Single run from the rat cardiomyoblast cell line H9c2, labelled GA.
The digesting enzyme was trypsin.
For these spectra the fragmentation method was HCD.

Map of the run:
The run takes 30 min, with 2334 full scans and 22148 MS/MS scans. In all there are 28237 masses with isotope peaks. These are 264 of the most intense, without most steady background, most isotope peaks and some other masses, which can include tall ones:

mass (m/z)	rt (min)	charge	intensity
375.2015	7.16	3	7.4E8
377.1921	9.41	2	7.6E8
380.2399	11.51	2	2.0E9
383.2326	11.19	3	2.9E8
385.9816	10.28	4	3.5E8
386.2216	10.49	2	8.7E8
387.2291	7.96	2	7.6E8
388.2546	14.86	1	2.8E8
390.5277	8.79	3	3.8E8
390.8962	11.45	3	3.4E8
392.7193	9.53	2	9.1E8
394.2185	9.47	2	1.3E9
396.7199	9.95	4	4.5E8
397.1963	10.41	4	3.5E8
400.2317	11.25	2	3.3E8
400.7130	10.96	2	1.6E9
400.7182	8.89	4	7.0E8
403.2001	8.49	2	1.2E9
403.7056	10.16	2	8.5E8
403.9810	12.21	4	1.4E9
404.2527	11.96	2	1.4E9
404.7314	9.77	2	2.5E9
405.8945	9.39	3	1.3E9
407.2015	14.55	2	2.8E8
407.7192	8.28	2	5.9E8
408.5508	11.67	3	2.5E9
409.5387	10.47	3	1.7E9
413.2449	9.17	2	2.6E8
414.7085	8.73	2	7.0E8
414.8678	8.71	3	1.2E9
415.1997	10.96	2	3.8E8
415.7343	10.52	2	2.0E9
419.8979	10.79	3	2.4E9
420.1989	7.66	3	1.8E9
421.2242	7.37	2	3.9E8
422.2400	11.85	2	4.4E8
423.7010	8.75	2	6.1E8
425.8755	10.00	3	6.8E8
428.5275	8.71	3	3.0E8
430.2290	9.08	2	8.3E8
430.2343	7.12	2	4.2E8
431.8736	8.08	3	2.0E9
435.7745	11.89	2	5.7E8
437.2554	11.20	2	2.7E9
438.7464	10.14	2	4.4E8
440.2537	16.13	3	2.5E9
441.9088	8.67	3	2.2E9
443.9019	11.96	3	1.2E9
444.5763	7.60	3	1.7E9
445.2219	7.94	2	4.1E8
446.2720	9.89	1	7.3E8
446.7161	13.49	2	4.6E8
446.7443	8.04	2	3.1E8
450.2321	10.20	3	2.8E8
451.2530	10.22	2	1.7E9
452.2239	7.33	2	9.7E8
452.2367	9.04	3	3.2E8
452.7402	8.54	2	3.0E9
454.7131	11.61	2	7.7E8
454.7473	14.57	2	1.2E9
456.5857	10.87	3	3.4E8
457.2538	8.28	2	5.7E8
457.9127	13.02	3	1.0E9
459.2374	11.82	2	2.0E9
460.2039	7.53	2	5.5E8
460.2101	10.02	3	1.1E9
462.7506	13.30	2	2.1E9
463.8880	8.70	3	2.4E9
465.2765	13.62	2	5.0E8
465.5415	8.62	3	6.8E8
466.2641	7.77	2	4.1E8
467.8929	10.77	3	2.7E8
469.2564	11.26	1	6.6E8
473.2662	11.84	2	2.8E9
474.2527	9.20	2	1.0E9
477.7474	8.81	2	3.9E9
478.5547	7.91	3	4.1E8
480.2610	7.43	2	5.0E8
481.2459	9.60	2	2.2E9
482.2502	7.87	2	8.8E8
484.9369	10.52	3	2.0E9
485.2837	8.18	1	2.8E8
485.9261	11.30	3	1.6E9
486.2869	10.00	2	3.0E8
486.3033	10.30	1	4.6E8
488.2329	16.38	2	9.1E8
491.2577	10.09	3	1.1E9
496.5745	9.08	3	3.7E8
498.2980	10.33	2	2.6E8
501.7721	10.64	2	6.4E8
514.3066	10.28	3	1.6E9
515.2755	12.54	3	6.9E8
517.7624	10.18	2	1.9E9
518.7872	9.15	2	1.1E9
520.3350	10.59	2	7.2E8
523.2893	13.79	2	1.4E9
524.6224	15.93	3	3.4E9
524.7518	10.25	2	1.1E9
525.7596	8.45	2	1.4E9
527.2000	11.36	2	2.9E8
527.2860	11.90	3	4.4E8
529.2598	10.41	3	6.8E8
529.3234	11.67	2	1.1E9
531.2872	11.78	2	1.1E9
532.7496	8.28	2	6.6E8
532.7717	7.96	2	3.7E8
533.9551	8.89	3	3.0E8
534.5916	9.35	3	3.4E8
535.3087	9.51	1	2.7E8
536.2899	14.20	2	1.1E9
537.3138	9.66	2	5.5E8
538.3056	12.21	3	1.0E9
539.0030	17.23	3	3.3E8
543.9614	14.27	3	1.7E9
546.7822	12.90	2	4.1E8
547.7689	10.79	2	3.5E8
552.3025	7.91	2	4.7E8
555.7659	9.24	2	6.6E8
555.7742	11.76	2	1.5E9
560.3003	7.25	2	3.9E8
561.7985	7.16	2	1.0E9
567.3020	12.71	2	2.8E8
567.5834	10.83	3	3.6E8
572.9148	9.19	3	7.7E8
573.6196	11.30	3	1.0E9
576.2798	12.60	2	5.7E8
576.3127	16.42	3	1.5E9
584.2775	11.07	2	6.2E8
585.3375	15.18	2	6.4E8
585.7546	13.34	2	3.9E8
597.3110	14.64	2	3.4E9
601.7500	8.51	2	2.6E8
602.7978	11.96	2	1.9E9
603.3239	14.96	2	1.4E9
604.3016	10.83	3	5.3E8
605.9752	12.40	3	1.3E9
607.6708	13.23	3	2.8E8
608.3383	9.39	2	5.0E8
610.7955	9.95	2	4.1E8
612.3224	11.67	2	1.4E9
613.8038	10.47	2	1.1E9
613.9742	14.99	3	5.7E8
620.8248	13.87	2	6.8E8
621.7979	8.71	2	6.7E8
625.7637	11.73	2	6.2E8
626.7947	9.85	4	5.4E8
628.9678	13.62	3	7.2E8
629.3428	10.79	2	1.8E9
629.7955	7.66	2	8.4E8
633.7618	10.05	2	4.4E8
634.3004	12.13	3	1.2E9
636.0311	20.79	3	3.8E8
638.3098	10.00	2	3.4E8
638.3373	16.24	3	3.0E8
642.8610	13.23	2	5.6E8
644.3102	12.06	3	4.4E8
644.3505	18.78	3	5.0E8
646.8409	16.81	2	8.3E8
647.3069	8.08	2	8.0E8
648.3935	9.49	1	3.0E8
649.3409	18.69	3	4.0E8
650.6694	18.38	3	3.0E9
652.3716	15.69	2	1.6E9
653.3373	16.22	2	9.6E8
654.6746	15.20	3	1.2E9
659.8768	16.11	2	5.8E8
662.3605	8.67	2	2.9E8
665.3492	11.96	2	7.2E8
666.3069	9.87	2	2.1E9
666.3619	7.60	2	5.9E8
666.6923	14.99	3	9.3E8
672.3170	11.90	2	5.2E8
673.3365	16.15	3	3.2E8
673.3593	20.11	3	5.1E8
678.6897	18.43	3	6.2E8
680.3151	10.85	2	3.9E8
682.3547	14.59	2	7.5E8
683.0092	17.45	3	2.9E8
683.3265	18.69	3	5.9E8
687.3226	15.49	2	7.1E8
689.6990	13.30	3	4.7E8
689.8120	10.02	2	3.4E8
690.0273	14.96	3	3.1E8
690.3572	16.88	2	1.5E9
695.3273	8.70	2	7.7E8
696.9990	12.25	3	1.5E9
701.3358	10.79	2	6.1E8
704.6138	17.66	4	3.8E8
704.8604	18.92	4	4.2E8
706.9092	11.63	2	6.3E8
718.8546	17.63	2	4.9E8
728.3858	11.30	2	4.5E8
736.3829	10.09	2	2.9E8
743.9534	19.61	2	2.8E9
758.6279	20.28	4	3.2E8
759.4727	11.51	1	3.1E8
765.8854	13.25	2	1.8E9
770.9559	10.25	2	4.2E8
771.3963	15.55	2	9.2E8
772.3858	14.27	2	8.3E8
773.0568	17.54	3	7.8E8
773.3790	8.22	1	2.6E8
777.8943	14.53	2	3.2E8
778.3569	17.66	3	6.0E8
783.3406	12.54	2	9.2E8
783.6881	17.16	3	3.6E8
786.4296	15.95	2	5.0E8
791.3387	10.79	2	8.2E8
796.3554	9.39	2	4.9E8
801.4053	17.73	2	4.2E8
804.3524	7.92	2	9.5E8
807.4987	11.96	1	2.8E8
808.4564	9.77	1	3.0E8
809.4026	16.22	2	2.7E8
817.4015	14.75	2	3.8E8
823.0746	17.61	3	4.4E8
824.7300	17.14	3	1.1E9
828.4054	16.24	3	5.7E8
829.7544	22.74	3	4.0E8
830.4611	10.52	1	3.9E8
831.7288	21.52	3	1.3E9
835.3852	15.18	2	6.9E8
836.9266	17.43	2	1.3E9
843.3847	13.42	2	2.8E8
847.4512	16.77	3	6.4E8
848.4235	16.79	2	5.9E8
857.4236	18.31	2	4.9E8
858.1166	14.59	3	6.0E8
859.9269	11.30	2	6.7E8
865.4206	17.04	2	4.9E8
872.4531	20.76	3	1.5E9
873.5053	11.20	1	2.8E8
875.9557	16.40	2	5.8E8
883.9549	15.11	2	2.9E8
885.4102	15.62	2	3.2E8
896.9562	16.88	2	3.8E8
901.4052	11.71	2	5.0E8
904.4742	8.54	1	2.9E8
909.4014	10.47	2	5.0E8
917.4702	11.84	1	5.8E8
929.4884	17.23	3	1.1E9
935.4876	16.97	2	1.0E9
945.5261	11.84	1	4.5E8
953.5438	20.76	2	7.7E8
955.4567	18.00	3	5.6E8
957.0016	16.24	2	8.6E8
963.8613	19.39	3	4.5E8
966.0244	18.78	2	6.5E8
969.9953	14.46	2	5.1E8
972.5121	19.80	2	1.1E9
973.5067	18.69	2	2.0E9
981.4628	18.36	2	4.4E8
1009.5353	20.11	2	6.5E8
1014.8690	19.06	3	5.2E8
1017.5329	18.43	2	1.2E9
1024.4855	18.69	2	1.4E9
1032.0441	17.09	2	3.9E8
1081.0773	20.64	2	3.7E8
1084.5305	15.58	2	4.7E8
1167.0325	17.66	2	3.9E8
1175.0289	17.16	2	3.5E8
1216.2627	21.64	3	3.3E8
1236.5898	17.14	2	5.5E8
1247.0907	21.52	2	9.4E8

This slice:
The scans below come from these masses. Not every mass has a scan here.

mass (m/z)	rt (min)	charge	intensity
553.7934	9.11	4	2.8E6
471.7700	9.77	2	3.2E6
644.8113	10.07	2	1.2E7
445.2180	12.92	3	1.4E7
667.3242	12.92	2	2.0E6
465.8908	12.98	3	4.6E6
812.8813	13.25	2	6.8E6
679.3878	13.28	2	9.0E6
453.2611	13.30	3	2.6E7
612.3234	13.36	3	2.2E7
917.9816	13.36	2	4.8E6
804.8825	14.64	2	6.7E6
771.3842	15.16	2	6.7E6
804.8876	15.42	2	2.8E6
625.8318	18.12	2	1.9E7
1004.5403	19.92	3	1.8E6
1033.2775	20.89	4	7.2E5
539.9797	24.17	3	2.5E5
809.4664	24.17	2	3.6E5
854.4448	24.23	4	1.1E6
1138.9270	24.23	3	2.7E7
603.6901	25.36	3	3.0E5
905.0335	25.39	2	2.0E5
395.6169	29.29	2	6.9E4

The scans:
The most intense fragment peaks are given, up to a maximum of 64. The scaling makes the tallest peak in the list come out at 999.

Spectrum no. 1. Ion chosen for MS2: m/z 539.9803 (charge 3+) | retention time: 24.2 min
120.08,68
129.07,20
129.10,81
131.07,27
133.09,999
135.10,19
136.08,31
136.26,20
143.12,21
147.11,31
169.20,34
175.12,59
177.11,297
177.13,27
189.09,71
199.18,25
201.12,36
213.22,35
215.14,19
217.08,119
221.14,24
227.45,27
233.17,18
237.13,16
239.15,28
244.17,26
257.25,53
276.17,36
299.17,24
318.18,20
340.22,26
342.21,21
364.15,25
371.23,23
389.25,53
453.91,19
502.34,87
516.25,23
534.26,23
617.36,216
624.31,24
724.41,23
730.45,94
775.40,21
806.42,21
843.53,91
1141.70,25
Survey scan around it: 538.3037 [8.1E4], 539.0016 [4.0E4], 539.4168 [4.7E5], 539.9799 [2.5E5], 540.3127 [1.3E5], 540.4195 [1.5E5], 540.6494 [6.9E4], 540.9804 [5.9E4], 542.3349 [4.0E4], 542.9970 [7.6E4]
Labelled peaks:
y1 +R: 175.12
y2 +T: 276.17
y3 +L: 389.25
y4 +I: 502.34
y5 +D: 617.36
y6 +L: 730.45
y7 +L: 843.53
y10 +GLQ: 1141.70
b2 +SE: 217.08
b3 +F: 364.15
b5 +IG: 534.26
b7 +LQ: 775.40
b5-H2O: 516.25
a2: 189.09
internal GLQ: 299.17
internal FIG: 318.18
internal LLD: 342.21
imm. F: 120.08
Match: SEFIGLQLLDILTR, near certain, 99%

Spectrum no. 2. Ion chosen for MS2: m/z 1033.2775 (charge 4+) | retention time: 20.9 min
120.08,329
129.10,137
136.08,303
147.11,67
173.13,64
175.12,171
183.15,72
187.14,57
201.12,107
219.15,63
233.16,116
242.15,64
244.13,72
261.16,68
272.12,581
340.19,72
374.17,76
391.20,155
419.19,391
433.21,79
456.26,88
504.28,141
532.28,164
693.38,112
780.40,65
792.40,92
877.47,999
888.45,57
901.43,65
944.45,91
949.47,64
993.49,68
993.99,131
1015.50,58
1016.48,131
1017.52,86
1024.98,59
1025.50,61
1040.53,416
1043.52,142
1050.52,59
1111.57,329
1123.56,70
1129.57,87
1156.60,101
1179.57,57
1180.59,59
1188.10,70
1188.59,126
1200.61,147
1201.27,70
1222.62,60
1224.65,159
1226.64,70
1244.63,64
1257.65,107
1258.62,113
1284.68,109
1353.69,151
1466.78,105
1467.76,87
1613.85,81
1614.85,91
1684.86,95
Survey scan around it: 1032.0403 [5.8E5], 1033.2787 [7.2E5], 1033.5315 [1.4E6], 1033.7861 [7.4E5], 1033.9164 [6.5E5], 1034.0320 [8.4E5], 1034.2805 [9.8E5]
Labelled peaks:
y1 +R: 175.12
y6: 693.38
y7 +S: 780.40
y8 +P: 877.47
y9 +Y: 1040.53
y10 +A: 1111.57
y11 +L: 1224.65
y12 +E: 1353.69
y13 +L: 1466.78
y14 +F: 1613.85
y15 +A: 1684.86
y20^2: 1129.57
b3 +GDV: 272.12
b4 +F: 419.19
b5 +I: 532.28
b7 +PY: 792.40
b18^2: 993.99
b20^2 +QM: 1123.56
a3: 244.13
a4: 391.20
a5: 504.28
internal SI-CO: 173.13
internal SI: 201.12
internal FI-CO: 233.16
internal LQ: 242.15
internal FI: 261.16
imm. F: 120.08
imm. Y: 136.08
y14 isotope: 1614.85
Match: GDVFIPYESRPDVVLQGNQMSIAFLELAYPSPGQVHR, near certain, 99%

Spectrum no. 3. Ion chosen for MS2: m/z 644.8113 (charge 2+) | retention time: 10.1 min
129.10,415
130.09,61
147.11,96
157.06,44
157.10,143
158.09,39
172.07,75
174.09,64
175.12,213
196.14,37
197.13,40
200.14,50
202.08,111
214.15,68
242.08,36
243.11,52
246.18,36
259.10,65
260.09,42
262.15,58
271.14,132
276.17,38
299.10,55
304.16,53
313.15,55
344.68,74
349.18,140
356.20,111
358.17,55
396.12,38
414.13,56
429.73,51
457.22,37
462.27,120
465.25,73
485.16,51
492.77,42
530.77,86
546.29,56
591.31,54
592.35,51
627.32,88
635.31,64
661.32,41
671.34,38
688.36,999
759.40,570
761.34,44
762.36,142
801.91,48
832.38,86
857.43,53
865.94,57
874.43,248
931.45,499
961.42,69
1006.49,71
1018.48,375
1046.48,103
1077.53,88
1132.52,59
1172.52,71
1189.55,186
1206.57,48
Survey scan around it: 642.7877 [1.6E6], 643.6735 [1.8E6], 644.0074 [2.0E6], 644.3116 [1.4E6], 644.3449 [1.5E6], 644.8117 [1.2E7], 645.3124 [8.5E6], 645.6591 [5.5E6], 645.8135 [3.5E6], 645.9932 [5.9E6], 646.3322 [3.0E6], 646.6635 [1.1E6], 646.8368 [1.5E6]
Labelled peaks:
y1 +R: 175.12
y2 +S: 262.15
y3 +S: 349.18
y4 +L: 462.27
y5 +E: 591.31
y6 +P: 688.36
y6^2: 344.68
y7 +A: 759.40
y8 +D: 874.43
y9 +G: 931.45
y10 +S: 1018.48
y11 +N: 1132.52
y12 +G: 1189.55
b2 +VG: 157.10
b3 +N: 271.14
b4 +S: 358.17
y1-NH3: 158.09
y6-NH3: 671.34
y9-H2O^2: 457.22
y12-NH3: 1172.52
a2: 129.10
internal GN: 172.07
internal NS-CO: 174.09
internal NS: 202.08
internal SGD-H2O: 242.08
internal GNS: 259.10
internal SGD: 260.09
Match: VGNSGDAPELSSR, near certain, 99%

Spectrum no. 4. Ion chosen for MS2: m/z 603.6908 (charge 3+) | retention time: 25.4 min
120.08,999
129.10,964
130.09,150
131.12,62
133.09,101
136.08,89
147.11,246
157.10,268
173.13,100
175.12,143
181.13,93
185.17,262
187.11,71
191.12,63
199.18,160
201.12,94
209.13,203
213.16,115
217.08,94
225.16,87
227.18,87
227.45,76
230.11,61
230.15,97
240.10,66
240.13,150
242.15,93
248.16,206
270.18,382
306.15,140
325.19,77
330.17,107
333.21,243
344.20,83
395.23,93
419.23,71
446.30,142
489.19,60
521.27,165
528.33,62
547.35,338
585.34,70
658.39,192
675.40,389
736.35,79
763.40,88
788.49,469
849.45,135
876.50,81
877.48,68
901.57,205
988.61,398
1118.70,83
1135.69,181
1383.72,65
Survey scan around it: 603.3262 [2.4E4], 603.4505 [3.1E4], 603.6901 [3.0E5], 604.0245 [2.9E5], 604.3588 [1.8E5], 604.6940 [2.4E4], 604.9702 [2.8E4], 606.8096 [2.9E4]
Labelled peaks:
y1 +K: 147.11
y3 +SV: 333.21
y4 +L: 446.30
y5 +T: 547.35
y6 +Q: 675.40
y7 +L: 788.49
y8 +L: 901.57
y9 +S: 988.61
b2 +GV: 157.10
b3 +I: 270.18
y1-NH3: 130.09
a2: 129.10
internal SL-CO: 173.13
internal VI-CO: 185.17
internal VS: 187.11
internal LL-CO: 199.18
internal SL: 201.12
internal VI: 213.16
internal LL: 227.18
internal LQ: 242.15
internal SAF: 306.15
imm. F: 120.08
Match: GVIVSAFFSLLQTLSVK, near certain, 99%

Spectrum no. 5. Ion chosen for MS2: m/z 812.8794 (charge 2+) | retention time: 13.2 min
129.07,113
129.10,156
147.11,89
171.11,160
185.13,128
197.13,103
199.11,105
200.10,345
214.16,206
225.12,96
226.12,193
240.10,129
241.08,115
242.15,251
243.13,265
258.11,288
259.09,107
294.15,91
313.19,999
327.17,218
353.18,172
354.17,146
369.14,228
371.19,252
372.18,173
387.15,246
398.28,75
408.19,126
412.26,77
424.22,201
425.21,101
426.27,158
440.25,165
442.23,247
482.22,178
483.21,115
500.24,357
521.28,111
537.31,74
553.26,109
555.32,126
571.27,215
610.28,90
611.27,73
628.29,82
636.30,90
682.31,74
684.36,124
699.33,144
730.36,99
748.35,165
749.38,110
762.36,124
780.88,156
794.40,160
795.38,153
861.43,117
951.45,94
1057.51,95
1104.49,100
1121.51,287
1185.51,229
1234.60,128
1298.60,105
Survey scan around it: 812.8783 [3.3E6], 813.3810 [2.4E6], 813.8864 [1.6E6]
Labelled peaks:
y1 +K: 147.11
y2 +M[+15.9949]: 294.15
y3 +N: 408.19
y4 +L: 521.28
y5 +D: 636.30
y8 +SDI: 951.45
y10 +SM[+15.9949]: 1185.51
y11 +I: 1298.60
y13^2 +PQ: 762.36
b2 +TP: 199.11
b3 +Q: 327.17
b4 +I: 440.25
b10: 1104.49
y1-H2O: 129.10
y10-CH4SO: 1121.51
y11-CH4SO: 1234.60
y13-CH4SO^2: 730.36
a2: 171.11
a4: 412.26
prec-CH4SO^2: 780.88
Match: TPQISM[+15.9949]SDIDLNM[+15.9949]K, near certain, 99%

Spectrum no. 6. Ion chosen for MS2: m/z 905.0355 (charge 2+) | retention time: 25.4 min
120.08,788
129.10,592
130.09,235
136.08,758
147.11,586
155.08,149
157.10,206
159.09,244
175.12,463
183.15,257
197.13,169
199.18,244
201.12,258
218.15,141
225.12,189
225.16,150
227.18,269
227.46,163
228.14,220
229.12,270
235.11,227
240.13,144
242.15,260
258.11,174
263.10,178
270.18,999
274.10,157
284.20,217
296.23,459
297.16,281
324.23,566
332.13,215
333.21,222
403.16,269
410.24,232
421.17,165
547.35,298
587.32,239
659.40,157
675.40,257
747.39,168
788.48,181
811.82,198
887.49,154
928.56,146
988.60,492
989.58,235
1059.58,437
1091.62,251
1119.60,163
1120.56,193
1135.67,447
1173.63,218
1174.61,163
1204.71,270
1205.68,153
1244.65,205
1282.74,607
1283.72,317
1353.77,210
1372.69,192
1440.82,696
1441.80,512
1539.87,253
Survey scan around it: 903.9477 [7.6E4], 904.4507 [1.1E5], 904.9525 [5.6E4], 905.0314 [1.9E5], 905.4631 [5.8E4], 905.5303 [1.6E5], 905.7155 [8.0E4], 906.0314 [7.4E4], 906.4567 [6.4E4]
The same neutral mass as scan 4, in a different charge state and at about the same time. Recurring here: scan 4's b2, b3, y1, y3, y5, y6, y7 and y9.
Labelled peaks:
y1 +K: 147.11
y3 +SV: 333.21
y5 +TL: 547.35
y6 +Q: 675.40
y7 +L: 788.48
y9 +SL: 988.60
y10 +F: 1135.67
y11 +F: 1282.74
y12 +A: 1353.77
y13 +S: 1440.82
y14 +V: 1539.87
b2 +GV: 157.10
b3 +I: 270.18
y1-NH3: 130.09
a2: 129.10
imm. F: 120.08
Match: GVIVSAFFSLLQTLSVK, near certain, 99%

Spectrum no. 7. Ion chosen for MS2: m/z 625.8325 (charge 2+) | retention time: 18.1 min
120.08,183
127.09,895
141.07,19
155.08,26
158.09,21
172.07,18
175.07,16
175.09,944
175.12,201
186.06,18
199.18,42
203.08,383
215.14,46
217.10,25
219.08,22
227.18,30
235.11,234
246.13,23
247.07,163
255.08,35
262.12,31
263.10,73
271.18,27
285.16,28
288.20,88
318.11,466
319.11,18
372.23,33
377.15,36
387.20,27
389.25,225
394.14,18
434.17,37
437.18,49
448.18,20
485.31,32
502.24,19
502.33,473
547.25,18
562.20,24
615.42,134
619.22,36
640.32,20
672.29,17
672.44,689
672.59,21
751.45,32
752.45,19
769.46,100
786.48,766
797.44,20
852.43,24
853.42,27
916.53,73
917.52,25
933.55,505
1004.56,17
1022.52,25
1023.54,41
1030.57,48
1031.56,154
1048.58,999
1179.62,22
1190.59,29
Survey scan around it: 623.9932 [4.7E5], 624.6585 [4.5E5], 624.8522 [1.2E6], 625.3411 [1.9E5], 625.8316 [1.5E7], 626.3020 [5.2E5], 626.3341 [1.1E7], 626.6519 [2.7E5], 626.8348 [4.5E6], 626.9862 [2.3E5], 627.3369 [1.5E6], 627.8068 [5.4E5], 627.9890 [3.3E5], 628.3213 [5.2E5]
Labelled peaks:
y1 +R: 175.12
y2 +I: 288.20
y3 +T: 389.25
y4 +L: 502.33
y5 +I: 615.42
y6 +G: 672.44
y7 +N: 786.48
y8 +F: 933.55
y9 +D: 1048.58
y10 +M: 1179.62
b2 +AM: 203.08
b3 +D: 318.11
y1-NH3: 158.09
y2-NH3: 271.18
y3-NH3: 372.23
y4-NH3: 485.31
y7-NH3: 769.46
y8-NH3: 916.53
y9-H2O: 1030.57
y9-NH3: 1031.56
b5-NH3: 562.20
b6-NH3: 619.22
a2: 175.09
internal NG: 172.07
internal IL-CO: 199.18
internal LT: 215.14
internal MD-CO: 219.08
internal IL: 227.18
internal DF-CO: 235.11
internal MD: 247.07
internal FN: 262.12
internal DF: 263.10
internal NGI: 285.16
internal DFN: 377.15
internal MDF: 394.14
internal DFNG: 434.17
imm. F: 120.08
Match: AMDFNGILTIR, near certain, 99%

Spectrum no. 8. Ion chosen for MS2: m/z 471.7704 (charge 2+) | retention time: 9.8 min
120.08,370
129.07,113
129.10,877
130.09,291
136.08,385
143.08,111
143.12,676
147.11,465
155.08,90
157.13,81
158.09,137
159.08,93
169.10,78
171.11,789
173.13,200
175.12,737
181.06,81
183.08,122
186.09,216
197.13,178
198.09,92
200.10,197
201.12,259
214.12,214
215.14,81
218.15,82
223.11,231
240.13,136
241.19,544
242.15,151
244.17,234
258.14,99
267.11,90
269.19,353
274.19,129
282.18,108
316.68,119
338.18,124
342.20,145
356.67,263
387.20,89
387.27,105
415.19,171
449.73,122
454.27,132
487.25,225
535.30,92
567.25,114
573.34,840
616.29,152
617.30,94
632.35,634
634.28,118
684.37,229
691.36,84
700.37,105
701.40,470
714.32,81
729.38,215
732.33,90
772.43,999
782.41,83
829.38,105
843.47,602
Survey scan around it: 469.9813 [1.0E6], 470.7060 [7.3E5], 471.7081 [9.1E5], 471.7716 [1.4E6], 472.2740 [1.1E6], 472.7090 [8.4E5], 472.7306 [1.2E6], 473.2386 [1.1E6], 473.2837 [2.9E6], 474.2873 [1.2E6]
Labelled peaks:
y1 +R: 175.12
y2 +V: 274.19
y3 +L: 387.27
y5 +GE: 573.34
y6 +Q: 701.40
y7 +A: 772.43
y8 +A: 843.47
b2 +VA: 171.11
b3 +A: 242.15
y1-NH3: 158.09
y6-NH3: 684.37
y6-H2O^2: 342.20
a2: 143.12
Match: VAAQGELVR, near certain, 99%

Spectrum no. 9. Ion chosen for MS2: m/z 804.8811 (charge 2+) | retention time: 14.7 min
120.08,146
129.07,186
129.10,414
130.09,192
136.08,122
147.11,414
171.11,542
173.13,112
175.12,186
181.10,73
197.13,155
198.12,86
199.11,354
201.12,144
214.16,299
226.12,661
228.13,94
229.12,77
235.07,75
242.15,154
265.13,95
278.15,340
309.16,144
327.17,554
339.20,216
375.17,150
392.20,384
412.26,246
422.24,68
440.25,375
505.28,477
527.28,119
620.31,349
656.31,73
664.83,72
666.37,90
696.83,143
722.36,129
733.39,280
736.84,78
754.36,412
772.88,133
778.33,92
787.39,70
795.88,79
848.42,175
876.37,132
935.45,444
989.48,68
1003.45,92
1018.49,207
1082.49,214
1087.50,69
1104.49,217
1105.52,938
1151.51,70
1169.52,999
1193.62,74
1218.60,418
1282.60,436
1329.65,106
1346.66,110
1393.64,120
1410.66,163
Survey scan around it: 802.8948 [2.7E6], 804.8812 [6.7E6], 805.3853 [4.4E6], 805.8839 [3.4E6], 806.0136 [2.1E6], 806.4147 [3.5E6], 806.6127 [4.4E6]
Compared with scan 5, this peptide measures about 16.00 Da lighter. The peaks in common include that scan's b2, b3, b4, b10 and y1. Shifted by that mass: that scan's y2 to 278.15, y3 to 392.20, y4 to 505.28, y5 to 620.31, y8 to 935.45.
Labelled peaks:
y1 +K: 147.11
y2 +M: 278.15
y3 +N: 392.20
y4 +L: 505.28
y5 +D: 620.31
y6 +I: 733.39
y7 +D: 848.42
y8 +S: 935.45
y9 +M[+15.9949]: 1082.49
y10 +S: 1169.52
y11 +I: 1282.60
y12 +Q: 1410.66
y13^2 +P: 754.36
b2 +TP: 199.11
b3 +Q: 327.17
b4 +I: 440.25
b5 +S: 527.28
b8 +M[+15.9949]SD: 876.37
b10 +ID: 1104.49
y1-H2O: 129.10
y1-NH3: 130.09
y3-NH3: 375.17
y9-CH4SO: 1018.49
y10-CH4SO: 1105.52
y10-H2O: 1151.51
y11-CH4SO: 1218.60
y12-CH4SO: 1346.66
y12-NH3: 1393.64
y12-H2O^2: 696.83
y13-CH4SO^2: 722.36
b2-H2O: 181.10
b3-H2O: 309.16
b4-H2O: 422.24
b6-H2O: 656.31
a2: 171.11
a4: 412.26
prec-CH4SO^2: 772.88
prec-H2O^2: 795.88
internal IS-CO: 173.13
internal PQ-CO: 198.12
internal IS: 201.12
internal QI-CO: 214.16
internal PQ: 226.12
internal LN: 228.13
internal DI: 229.12
internal SM[+15.9949]: 235.07
internal QI: 242.15
internal PQI: 339.20
Match: TPQISM[+15.9949]SDIDLNMK, near certain, 99%

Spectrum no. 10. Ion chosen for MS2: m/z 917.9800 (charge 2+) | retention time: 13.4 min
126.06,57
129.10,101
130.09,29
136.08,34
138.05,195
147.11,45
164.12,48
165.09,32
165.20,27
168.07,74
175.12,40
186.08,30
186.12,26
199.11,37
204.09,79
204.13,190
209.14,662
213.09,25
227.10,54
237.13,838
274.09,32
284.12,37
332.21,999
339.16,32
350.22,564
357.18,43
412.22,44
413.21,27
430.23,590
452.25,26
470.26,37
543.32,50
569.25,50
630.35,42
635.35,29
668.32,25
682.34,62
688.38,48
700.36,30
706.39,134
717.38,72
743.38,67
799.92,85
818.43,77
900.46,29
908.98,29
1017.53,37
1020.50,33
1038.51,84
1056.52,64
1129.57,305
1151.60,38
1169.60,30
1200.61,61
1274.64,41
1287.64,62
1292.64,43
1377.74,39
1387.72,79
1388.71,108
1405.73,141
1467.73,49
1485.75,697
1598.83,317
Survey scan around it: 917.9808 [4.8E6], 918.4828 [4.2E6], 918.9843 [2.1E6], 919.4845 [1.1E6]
Labelled peaks:
y1 +K: 147.11
y2 +G: 204.13
y4 +PE: 430.23
y5 +L: 543.32
y6 +S: 630.35
y7 +S: 717.38
y8 +T: 818.43
y11 +PDV: 1129.57
y12 +A: 1200.61
y13 +S: 1287.64
y15 +PT: 1485.75
y15^2: 743.38
y16 +L: 1598.83
y16^2: 799.92
b2 +HV: 237.13
b3 +L: 350.22
b6 +PTS: 635.35
b7 +A: 706.39
b10 +PDV: 1017.53
b13 +TSS: 1292.64
b14 +L: 1405.73
y1-H2O: 129.10
y1-NH3: 130.09
y2-H2O: 186.12
y4-H2O: 412.22
y7-NH3: 700.36
y15-H2O: 1467.73
b3-H2O: 332.21
b7-H2O: 688.38
b9-H2O: 900.46
b13-H2O: 1274.64
b14-H2O: 1387.72
a2: 209.14
a14: 1377.74
prec-H2O^2: 908.98
internal PT: 199.11
internal PD: 213.09
internal PE: 227.10
internal APD: 284.12
internal PTSA: 357.18
Match: HVLPTSAPDVTSSLPEGK, near certain, 99%

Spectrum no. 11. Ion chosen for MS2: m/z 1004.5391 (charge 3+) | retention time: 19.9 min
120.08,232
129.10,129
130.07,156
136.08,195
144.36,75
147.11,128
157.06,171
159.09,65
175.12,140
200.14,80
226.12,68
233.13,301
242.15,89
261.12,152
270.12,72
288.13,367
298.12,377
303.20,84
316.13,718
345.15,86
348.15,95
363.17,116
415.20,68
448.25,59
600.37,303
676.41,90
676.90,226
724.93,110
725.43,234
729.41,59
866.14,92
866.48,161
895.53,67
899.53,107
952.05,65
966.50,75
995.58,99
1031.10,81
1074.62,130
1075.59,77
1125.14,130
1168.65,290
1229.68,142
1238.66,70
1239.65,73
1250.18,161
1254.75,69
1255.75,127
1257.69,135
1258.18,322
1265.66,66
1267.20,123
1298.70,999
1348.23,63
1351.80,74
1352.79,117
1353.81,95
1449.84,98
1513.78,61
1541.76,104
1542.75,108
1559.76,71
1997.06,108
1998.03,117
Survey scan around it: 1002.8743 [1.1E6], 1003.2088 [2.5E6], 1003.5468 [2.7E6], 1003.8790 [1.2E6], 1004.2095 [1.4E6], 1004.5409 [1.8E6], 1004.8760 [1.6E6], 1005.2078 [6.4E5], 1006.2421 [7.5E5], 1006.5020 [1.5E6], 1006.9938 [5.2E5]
Labelled peaks:
y1 +K: 147.11
y3 +GV: 303.20
y6 +PSL: 600.37
y7 +E: 729.41
y9 +GI: 899.53
y16^2: 895.53
y17^2 +L: 952.05
y18^2 +S: 995.58
y19^2 +A: 1031.10
y20^2 +S: 1074.62
y21^2 +T: 1125.14
y22^2 +S: 1168.65
y23^2 +Y: 1250.18
y24^2 +P: 1298.70
y24^3: 866.14
y25^2 +V: 1348.23
b2 +EW: 316.13
b3 +V: 415.20
y1-H2O: 129.10
b2-H2O: 298.12
a2: 288.13
internal PY-CO: 233.13
internal PY: 261.12
internal PYS: 348.15
imm. F: 120.08
imm. Y: 136.08
imm. W: 159.09
y24^3 isotope: 866.48
Match: EWVPYSTSASLYIRPTFIGIEPSLGVK via the M+1 peak, near certain, 99%

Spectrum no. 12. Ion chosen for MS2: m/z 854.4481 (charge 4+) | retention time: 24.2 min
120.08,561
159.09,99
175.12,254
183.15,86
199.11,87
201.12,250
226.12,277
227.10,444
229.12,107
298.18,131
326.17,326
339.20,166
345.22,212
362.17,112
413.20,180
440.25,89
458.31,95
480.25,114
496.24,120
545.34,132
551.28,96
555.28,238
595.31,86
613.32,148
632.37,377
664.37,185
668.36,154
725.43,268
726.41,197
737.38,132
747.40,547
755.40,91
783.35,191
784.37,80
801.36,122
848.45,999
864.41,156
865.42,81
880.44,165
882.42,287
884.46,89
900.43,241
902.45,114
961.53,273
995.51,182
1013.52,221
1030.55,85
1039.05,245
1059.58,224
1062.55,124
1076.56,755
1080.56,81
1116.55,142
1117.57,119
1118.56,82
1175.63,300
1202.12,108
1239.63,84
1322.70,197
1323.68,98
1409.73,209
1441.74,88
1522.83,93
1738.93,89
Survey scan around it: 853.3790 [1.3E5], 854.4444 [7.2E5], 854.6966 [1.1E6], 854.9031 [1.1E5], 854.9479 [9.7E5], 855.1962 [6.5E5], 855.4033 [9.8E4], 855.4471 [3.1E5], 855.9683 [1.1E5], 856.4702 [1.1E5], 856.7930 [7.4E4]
Labelled peaks:
y1 +R: 175.12
y3 +GL: 345.22
y4 +I: 458.31
y5 +S: 545.34
y6 +S: 632.37
y7 +D: 747.40
y8 +T: 848.45
y9 +I: 961.53
y10 +D: 1076.56
y11 +V: 1175.63
y12 +F: 1322.70
y13 +S: 1409.73
y14 +L: 1522.83
y19^2: 1039.05
b8: 801.36
b9 +V: 900.43
b10 +I: 1013.52
b5-H2O: 480.25
b8-H2O: 783.35
b9-H2O: 882.42
b10-H2O: 995.51
internal PE-CO: 199.11
internal IS: 201.12
internal PQ: 226.12
internal PE: 227.10
internal EV: 229.12
internal PIS: 298.18
internal PEV: 326.17
internal PQL: 339.20
internal FVD: 362.17
internal PISD: 413.20
internal PQLT: 440.25
internal PEVPQ: 551.28
internal PQLTD: 555.28
internal PISDTV: 613.32
internal PEVPQL: 664.37
internal PQLTDL: 668.36
imm. F: 120.08
Match: ESAPISDTVIPEVPQLTDLSFVDITDSSIGLR, near certain, 99%

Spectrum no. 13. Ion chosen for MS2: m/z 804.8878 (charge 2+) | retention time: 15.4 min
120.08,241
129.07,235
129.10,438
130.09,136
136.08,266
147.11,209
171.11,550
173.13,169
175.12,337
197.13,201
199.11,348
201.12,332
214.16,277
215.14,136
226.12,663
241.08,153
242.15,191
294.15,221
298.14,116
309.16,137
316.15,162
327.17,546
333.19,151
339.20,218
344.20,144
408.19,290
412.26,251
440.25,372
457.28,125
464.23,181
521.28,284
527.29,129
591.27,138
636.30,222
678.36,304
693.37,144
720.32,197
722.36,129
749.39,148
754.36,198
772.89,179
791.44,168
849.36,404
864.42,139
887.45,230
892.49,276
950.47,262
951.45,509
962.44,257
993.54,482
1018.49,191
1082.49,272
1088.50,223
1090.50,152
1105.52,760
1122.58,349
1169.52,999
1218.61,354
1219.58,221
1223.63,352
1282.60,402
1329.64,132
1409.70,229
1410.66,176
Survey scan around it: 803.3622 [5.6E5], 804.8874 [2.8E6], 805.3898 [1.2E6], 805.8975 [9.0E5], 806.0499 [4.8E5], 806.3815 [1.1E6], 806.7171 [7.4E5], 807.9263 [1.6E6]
The same precursor as scan 9. A modification may sit on another residue here, which would move the fragments between the two sites. Shared peaks include that scan's b3, b4, y1, y9, y10, y11, y12 and y13^2.
Labelled peaks:
y1 +K: 147.11
y2 +M[+15.9949]: 294.15
y3 +N: 408.19
y4 +L: 521.28
y5 +D: 636.30
y6 +I: 749.39
y7 +D: 864.42
y8 +S: 951.45
y9 +M: 1082.49
y10 +S: 1169.52
y11 +I: 1282.60
y12 +Q: 1410.66
y13^2 +P: 754.36
b2 +TP: 199.11
b3 +Q: 327.17
b4 +I: 440.25
b10: 1088.50
y1-H2O: 129.10
y1-NH3: 130.09
y3-CH4SO: 344.20
y4-CH4SO: 457.28
y8-CH4SO: 887.45
y9-CH4SO: 1018.49
y10-CH4SO: 1105.52
y11-CH4SO: 1218.61
y13-CH4SO^2: 722.36
b3-H2O: 309.16
a2: 171.11
a4: 412.26
prec-CH4SO^2: 772.89
internal SDI-H2O: 298.14
internal SDI: 316.15
internal PQI: 339.20
Match: TPQISMSDIDLNM[+15.9949]K, near certain, 99%

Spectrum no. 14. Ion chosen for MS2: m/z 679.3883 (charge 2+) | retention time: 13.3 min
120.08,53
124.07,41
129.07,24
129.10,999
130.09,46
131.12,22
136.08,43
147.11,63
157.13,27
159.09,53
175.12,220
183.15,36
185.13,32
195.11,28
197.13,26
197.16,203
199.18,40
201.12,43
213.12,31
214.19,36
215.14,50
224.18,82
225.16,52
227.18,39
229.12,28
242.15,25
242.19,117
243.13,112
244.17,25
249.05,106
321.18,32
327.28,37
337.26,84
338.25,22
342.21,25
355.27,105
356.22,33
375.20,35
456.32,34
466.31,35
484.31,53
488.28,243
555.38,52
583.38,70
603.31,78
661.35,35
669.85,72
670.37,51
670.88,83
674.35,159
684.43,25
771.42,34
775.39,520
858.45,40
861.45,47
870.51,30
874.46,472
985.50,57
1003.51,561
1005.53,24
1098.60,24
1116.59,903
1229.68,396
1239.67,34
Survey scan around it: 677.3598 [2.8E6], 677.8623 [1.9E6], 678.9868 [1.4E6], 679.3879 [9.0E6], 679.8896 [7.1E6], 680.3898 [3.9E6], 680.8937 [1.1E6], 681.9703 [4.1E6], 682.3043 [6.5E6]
Labelled peaks:
y1 +R: 175.12
y3 +AE: 375.20
y4 +L: 488.28
y5 +D: 603.31
y6 +A: 674.35
y7 +T: 775.39
y8 +V: 874.46
y9 +E: 1003.51
y10 +L: 1116.59
y11 +L: 1229.68
b2 +KL: 242.19
b3 +L: 355.27
b4 +E: 484.31
b5 +V: 583.38
b6 +T: 684.43
y9-H2O: 985.50
b2-H2O: 224.18
b2-NH3: 225.16
b3-H2O: 337.26
b3-NH3: 338.25
b4-H2O: 466.31
a2: 214.19
a3: 327.28
a4: 456.32
a5: 555.38
prec-NH3^2: 670.88
internal LA-CO: 157.13
internal LA: 185.13
internal LL-CO: 199.18
internal VT: 201.12
internal LE-CO: 215.14
internal LL: 227.18
internal EV: 229.12
internal LE: 243.13
internal LEV: 342.21
internal LLE: 356.22
Match: KLLEVTADLAER, near certain, 99%

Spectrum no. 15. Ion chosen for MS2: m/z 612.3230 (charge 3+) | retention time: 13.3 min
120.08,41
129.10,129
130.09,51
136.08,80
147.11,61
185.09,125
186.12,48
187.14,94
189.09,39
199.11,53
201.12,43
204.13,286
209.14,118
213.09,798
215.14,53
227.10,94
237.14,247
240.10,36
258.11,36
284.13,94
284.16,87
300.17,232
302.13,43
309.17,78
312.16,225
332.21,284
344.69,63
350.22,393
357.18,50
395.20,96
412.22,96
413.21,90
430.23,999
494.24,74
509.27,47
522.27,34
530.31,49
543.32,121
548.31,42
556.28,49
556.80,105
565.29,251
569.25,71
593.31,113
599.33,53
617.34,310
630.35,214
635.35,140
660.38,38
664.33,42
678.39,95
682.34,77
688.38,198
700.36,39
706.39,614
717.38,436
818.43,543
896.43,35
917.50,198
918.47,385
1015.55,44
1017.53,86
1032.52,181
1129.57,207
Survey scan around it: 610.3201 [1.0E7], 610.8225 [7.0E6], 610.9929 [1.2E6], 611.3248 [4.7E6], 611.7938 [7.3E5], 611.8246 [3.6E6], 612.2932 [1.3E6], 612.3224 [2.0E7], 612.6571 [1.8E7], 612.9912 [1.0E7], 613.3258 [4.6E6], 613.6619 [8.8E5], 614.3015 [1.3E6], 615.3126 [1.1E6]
Same neutral mass as scan 10, in a different charge state and at about the same time. The peaks in common include that scan's y1, y2, y4, y5, y6, y7, y8 and y11.
Labelled peaks:
y1 +K: 147.11
y2 +G: 204.13
y4 +PE: 430.23
y5 +L: 543.32
y6 +S: 630.35
y7 +S: 717.38
y8 +T: 818.43
y9 +V: 917.50
y10 +D: 1032.52
y11 +P: 1129.57
y11^2: 565.29
b2 +HV: 237.14
b3 +L: 350.22
b6 +PTS: 635.35
b7 +A: 706.39
b9 +PD: 918.47
b10 +V: 1017.53
b10^2: 509.27
y1-H2O: 129.10
y1-NH3: 130.09
y2-H2O: 186.12
y4-H2O: 412.22
y4-NH3: 413.21
y7-NH3: 700.36
y11-H2O^2: 556.28
b3-H2O: 332.21
b5-H2O: 530.31
b6-H2O: 617.34
b6-H2O^2: 309.17
b7-H2O: 688.38
b7-H2O^2: 344.69
a2: 209.14
a7: 678.39
internal PD-CO: 185.09
internal TS: 189.09
internal PT: 199.11
internal VT: 201.12
internal PD: 213.09
internal PE: 227.10
internal PDV: 312.16
internal PTSA: 357.18
internal PTSAPD: 569.25
Match: HVLPTSAPDVTSSLPEGK, near certain, 99%

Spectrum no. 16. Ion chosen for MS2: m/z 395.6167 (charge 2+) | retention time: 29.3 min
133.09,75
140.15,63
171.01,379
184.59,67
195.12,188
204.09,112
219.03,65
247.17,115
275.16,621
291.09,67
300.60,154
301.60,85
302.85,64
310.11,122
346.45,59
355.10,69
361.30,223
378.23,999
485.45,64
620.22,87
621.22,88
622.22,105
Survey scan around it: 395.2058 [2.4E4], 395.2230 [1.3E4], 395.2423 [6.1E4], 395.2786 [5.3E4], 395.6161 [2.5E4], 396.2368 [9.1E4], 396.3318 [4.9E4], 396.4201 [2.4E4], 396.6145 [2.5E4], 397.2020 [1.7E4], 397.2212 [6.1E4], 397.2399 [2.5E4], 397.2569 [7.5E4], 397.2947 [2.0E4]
Labelled peaks: no assignments
Match: no reliable match

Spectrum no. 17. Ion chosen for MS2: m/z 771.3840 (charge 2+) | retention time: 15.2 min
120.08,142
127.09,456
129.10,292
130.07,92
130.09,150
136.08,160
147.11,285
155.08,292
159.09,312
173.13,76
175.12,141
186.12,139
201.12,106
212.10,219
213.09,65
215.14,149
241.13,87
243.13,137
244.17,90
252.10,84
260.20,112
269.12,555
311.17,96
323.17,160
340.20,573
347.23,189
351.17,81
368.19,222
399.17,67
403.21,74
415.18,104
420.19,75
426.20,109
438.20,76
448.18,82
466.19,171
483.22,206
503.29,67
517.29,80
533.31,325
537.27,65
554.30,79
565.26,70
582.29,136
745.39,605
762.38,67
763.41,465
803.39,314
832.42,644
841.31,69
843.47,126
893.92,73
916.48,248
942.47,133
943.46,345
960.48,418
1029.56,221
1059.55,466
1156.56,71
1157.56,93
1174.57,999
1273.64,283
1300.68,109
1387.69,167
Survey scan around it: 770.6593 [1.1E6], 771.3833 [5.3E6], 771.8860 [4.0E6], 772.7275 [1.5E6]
Labelled peaks:
y1 +K: 147.11
y2 +L: 260.20
y3 +S: 347.23
y4 +W: 533.31
y6 +PD: 745.39
y7 +S: 832.42
y8 +Q: 960.48
y9 +V: 1059.55
y10 +D: 1174.57
y11 +V: 1273.64
y12 +N: 1387.69
b2 +GP: 155.08
b3 +N: 269.12
b4 +V: 368.19
b5 +D: 483.22
b6 +V: 582.29
y1-H2O: 129.10
y1-NH3: 130.09
y8-H2O: 942.47
y8-NH3: 943.46
y10-H2O: 1156.56
b3-NH3: 252.10
b4-NH3: 351.17
b5-NH3: 466.19
b6-NH3: 565.26
a2: 127.09
a3: 241.13
a4: 340.20
a6: 554.30
prec-H2O^2: 762.38
internal SL-CO: 173.13
internal SL: 201.12
internal PN: 212.10
internal PD: 213.09
internal PNV: 311.17
internal PDW: 399.17
internal PNVD: 426.20
imm. W: 159.09
y10-H2O isotope: 1157.56
Match: GPNVDVQSPDWSLK, near certain, 99%

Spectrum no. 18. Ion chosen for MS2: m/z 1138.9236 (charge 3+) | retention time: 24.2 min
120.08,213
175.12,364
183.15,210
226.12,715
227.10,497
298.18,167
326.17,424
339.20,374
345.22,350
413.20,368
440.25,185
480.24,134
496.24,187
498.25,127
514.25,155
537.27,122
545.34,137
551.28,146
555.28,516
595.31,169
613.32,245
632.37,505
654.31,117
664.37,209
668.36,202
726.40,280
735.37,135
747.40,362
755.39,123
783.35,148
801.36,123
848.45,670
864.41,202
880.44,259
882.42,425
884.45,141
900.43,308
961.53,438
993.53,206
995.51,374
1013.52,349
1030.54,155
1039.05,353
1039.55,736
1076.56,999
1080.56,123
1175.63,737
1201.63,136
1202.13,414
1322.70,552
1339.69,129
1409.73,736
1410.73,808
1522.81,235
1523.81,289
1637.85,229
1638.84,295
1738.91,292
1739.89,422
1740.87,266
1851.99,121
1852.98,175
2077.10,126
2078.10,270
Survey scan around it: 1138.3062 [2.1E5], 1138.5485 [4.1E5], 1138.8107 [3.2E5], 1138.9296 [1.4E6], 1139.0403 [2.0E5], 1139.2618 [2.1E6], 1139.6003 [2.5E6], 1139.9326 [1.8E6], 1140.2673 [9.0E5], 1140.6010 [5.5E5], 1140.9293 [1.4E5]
The same neutral mass as scan 12, at another charge and at about the same time. Shared peaks include that scan's y8, y9, y10, y11, y12, y13, y14 and y19^2.
Labelled peaks:
y1 +R: 175.12
y3 +GL: 345.22
y5 +SI: 545.34
y6 +S: 632.37
y7 +D: 747.40
y8 +T: 848.45
y9 +I: 961.53
y10 +D: 1076.56
y11 +V: 1175.63
y12 +F: 1322.70
y13 +S: 1409.73
y14 +L: 1522.81
y15 +D: 1637.85
y17 +LT: 1851.99
y19 +PQ: 2077.10
y19^2: 1039.05
y22^2 +PEV: 1201.63
b5: 498.25
b8 +SDT: 801.36
b9 +V: 900.43
b10 +I: 1013.52
y19-NH3^2: 1030.54
b5-H2O: 480.24
b8-H2O: 783.35
b9-H2O: 882.42
b10-H2O: 995.51
internal PQ: 226.12
internal PE: 227.10
internal PIS: 298.18
internal PEV: 326.17
internal PQL: 339.20
internal PISD: 413.20
internal PQLT: 440.25
internal PISDT: 514.25
internal PEVPQ: 551.28
internal PQLTD: 555.28
internal PISDTV: 613.32
internal PEVPQL: 664.37
internal PQLTDL: 668.36
imm. F: 120.08
y19^2 isotope: 1039.55
y13 isotope: 1410.73
y14 isotope: 1523.81
y15 isotope: 1638.84
y17 isotope: 1852.98
y19 isotope: 2078.10
Match: ESAPISDTVIPEVPQLTDLSFVDITDSSIGLR, near certain, 99%

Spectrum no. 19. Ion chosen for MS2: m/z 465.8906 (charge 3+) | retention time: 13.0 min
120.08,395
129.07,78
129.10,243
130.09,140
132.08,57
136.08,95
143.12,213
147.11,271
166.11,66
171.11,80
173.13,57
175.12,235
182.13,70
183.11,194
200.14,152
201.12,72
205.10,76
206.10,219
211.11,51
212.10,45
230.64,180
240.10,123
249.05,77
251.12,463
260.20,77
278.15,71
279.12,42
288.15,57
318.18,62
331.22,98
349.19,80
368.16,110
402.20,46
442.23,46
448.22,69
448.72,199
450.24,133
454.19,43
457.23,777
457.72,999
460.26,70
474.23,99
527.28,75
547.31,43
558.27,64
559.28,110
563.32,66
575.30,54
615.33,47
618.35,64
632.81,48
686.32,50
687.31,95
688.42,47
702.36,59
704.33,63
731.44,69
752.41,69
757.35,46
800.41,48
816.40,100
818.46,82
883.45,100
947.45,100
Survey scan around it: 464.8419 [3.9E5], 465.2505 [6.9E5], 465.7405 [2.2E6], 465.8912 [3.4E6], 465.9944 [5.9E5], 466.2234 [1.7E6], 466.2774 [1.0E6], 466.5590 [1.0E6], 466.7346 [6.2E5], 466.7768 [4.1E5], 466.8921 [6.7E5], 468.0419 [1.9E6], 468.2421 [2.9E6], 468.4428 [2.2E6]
Labelled peaks:
y1 +K: 147.11
y2 +L: 260.20
y5 +HAM[+15.9949]: 615.33
y6 +S: 702.36
y7 +N: 816.40
y8 +M: 947.45
y8^2: 474.23
y10^2 +GL: 559.28
y11^2 +F: 632.81
b2 +MF: 279.12
y1-H2O: 129.10
y1-NH3: 130.09
y7-CH4SO: 752.41
y8-CH4SO: 883.45
y8-CH4SO^2: 442.23
y10-CH4SO^2: 527.28
a2: 251.12
internal FGL: 318.18
imm. F: 120.08
Match: MFGLMNSHAM[+15.9949]LK, near certain, 99%

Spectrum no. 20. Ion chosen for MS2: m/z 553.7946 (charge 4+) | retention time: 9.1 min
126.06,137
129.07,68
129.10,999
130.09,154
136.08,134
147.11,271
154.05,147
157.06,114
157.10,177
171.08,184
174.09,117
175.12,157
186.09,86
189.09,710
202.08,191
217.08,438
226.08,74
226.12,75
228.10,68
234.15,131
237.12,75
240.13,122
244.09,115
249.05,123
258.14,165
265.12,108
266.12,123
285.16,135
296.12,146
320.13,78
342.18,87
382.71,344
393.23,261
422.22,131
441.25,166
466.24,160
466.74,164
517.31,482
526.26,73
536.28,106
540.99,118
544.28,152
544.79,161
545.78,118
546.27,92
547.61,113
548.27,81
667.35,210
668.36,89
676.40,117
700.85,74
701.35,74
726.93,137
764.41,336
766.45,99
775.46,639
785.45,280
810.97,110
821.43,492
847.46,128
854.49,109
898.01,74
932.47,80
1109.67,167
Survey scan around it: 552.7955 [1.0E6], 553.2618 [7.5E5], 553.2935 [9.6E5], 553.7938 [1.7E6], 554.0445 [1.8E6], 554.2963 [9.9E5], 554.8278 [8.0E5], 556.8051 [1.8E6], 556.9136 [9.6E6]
Labelled peaks:
y1 +K: 147.11
y2 +S: 234.15
y9: 785.45
y9^2: 393.23
y12 +PVK: 1109.67
y15^2 +GGK: 676.40
y16^2 +T: 726.93
y17^2 +P: 775.46
y17^3: 517.31
y18^2 +A: 810.97
y18^3: 540.99
y19^2 +S: 854.49
y20^2 +S: 898.01
b2 +SE: 217.08
y1-H2O: 129.10
y1-NH3: 130.09
y17-H2O^2: 766.45
a2: 189.09
internal PGA: 226.12
internal AAAA: 285.16
internal PTGGK: 441.25
Match: SENSSSAPTGGKPVKPGAAAALSK, very likely, 90%

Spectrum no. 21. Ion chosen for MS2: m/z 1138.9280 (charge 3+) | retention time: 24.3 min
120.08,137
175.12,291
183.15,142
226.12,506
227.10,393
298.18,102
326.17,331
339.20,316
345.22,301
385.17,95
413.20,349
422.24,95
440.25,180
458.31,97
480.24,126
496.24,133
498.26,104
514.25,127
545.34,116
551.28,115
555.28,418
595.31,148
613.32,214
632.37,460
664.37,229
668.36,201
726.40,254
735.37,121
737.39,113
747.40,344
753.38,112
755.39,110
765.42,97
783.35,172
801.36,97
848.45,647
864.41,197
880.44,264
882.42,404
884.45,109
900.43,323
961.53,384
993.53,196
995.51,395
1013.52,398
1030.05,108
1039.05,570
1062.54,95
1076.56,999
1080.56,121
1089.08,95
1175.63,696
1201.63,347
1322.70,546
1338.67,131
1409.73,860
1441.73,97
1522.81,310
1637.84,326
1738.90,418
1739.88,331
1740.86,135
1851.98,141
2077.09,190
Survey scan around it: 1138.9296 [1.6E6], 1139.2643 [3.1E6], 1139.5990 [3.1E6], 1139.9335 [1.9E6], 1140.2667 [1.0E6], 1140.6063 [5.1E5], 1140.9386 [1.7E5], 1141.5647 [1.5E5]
The same neutral mass as scan 12, at another charge and at about the same time. Recurring here: scan 12's y8, y9, y10, y11, y12, y13, y14 and y19^2.
Labelled peaks:
y1 +R: 175.12
y3 +GL: 345.22
y4 +I: 458.31
y5 +S: 545.34
y6 +S: 632.37
y7 +D: 747.40
y8 +T: 848.45
y9 +I: 961.53
y10 +D: 1076.56
y11 +V: 1175.63
y12 +F: 1322.70
y13 +S: 1409.73
y14 +L: 1522.81
y15 +D: 1637.84
y16 +T: 1738.90
y17 +L: 1851.98
y19 +PQ: 2077.09
y19^2: 1039.05
y22^2 +PEV: 1201.63
b4: 385.17
b5 +I: 498.26
b8 +SDT: 801.36
b9 +V: 900.43
b10 +I: 1013.52
b13 +PEV: 1338.67
y19-H2O^2: 1030.05
b5-H2O: 480.24
b8-H2O: 783.35
b9-H2O: 882.42
b10-H2O: 995.51
internal PQ: 226.12
internal PE: 227.10
internal PIS: 298.18
internal PEV: 326.17
internal PQL: 339.20
internal PISD: 413.20
internal PQLT: 440.25
internal PISDT: 514.25
internal PEVPQ: 551.28
internal PQLTD: 555.28
internal PISDTV: 613.32
internal PEVPQL: 664.37
internal PQLTDL: 668.36
imm. F: 120.08
Match: ESAPISDTVIPEVPQLTDLSFVDITDSSIGLR, near certain, 99%

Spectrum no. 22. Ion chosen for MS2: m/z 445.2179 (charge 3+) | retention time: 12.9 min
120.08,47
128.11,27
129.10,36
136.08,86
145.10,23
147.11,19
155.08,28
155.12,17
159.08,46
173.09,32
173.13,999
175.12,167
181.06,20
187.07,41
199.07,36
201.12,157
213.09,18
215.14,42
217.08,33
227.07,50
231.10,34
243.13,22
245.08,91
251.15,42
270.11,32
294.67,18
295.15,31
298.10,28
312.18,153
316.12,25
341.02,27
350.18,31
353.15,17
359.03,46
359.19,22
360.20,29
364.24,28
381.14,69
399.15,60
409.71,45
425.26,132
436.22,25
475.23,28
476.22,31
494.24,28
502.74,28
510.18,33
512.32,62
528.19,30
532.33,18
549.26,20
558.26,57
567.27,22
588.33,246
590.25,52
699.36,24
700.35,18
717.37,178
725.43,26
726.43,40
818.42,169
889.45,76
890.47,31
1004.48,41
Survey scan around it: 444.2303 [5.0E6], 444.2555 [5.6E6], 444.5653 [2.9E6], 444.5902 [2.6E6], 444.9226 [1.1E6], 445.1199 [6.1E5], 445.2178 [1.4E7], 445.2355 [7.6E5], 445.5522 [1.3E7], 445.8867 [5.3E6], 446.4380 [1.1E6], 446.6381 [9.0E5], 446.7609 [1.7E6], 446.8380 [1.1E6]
Labelled peaks:
y1 +R: 175.12
y2 +H: 312.18
y3 +I: 425.26
y4 +Y: 588.33
y4^2: 294.67
y5 +E: 717.37
y5^2: 359.19
y6 +T: 818.42
y6^2: 409.71
y7 +A: 889.45
y8 +D: 1004.48
y8^2: 502.74
y9^2 +E: 567.27
b2 +SL: 201.12
y2-NH3: 295.15
y5-H2O: 699.36
y5-H2O^2: 350.18
y7-H2O^2: 436.22
y9-H2O^2: 558.26
a2: 173.13
internal AT-CO: 145.10
internal AT-H2O: 155.08
internal DA-CO: 159.08
internal AT: 173.09
internal DA: 187.07
internal TE-H2O: 213.09
internal LE-CO: 215.14
internal ED-CO: 217.08
internal ED-H2O: 227.07
internal TE: 231.10
internal LE: 243.13
internal ED: 245.08
internal IH: 251.15
internal EDA-H2O: 298.10
internal EDA: 316.12
imm. Y: 136.08
Match: SLEDATEYIHR, near certain, 99%

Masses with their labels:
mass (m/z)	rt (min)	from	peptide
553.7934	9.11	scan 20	SENSSSAPTGGKPVKPGAAAALSK
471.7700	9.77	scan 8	VAAQGELVR
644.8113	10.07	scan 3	VGNSGDAPELSSR
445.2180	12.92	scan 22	SLEDATEYIHR
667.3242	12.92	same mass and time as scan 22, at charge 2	SLEDATEYIHR
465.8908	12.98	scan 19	MFGLMNSHAM[+15.9949]LK
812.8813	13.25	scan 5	TPQISM[+15.9949]SDIDLNM[+15.9949]K
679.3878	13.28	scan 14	KLLEVTADLAER
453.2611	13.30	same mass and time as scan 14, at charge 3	KLLEVTADLAER
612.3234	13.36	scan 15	HVLPTSAPDVTSSLPEGK
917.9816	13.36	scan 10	HVLPTSAPDVTSSLPEGK
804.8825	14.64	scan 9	TPQISM[+15.9949]SDIDLNMK
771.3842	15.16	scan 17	GPNVDVQSPDWSLK
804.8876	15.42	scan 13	TPQISMSDIDLNM[+15.9949]K
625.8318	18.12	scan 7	AMDFNGILTIR
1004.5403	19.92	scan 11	EWVPYSTSASLYIRPTFIGIEPSLGVK via the M+1 peak
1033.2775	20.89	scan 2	GDVFIPYESRPDVVLQGNQMSIAFLELAYPSPGQVHR
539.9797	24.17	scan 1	SEFIGLQLLDILTR
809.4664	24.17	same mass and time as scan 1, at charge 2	SEFIGLQLLDILTR
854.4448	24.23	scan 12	ESAPISDTVIPEVPQLTDLSFVDITDSSIGLR
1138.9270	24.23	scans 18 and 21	ESAPISDTVIPEVPQLTDLSFVDITDSSIGLR
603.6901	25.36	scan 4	GVIVSAFFSLLQTLSVK
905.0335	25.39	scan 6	GVIVSAFFSLLQTLSVK
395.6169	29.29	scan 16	unknown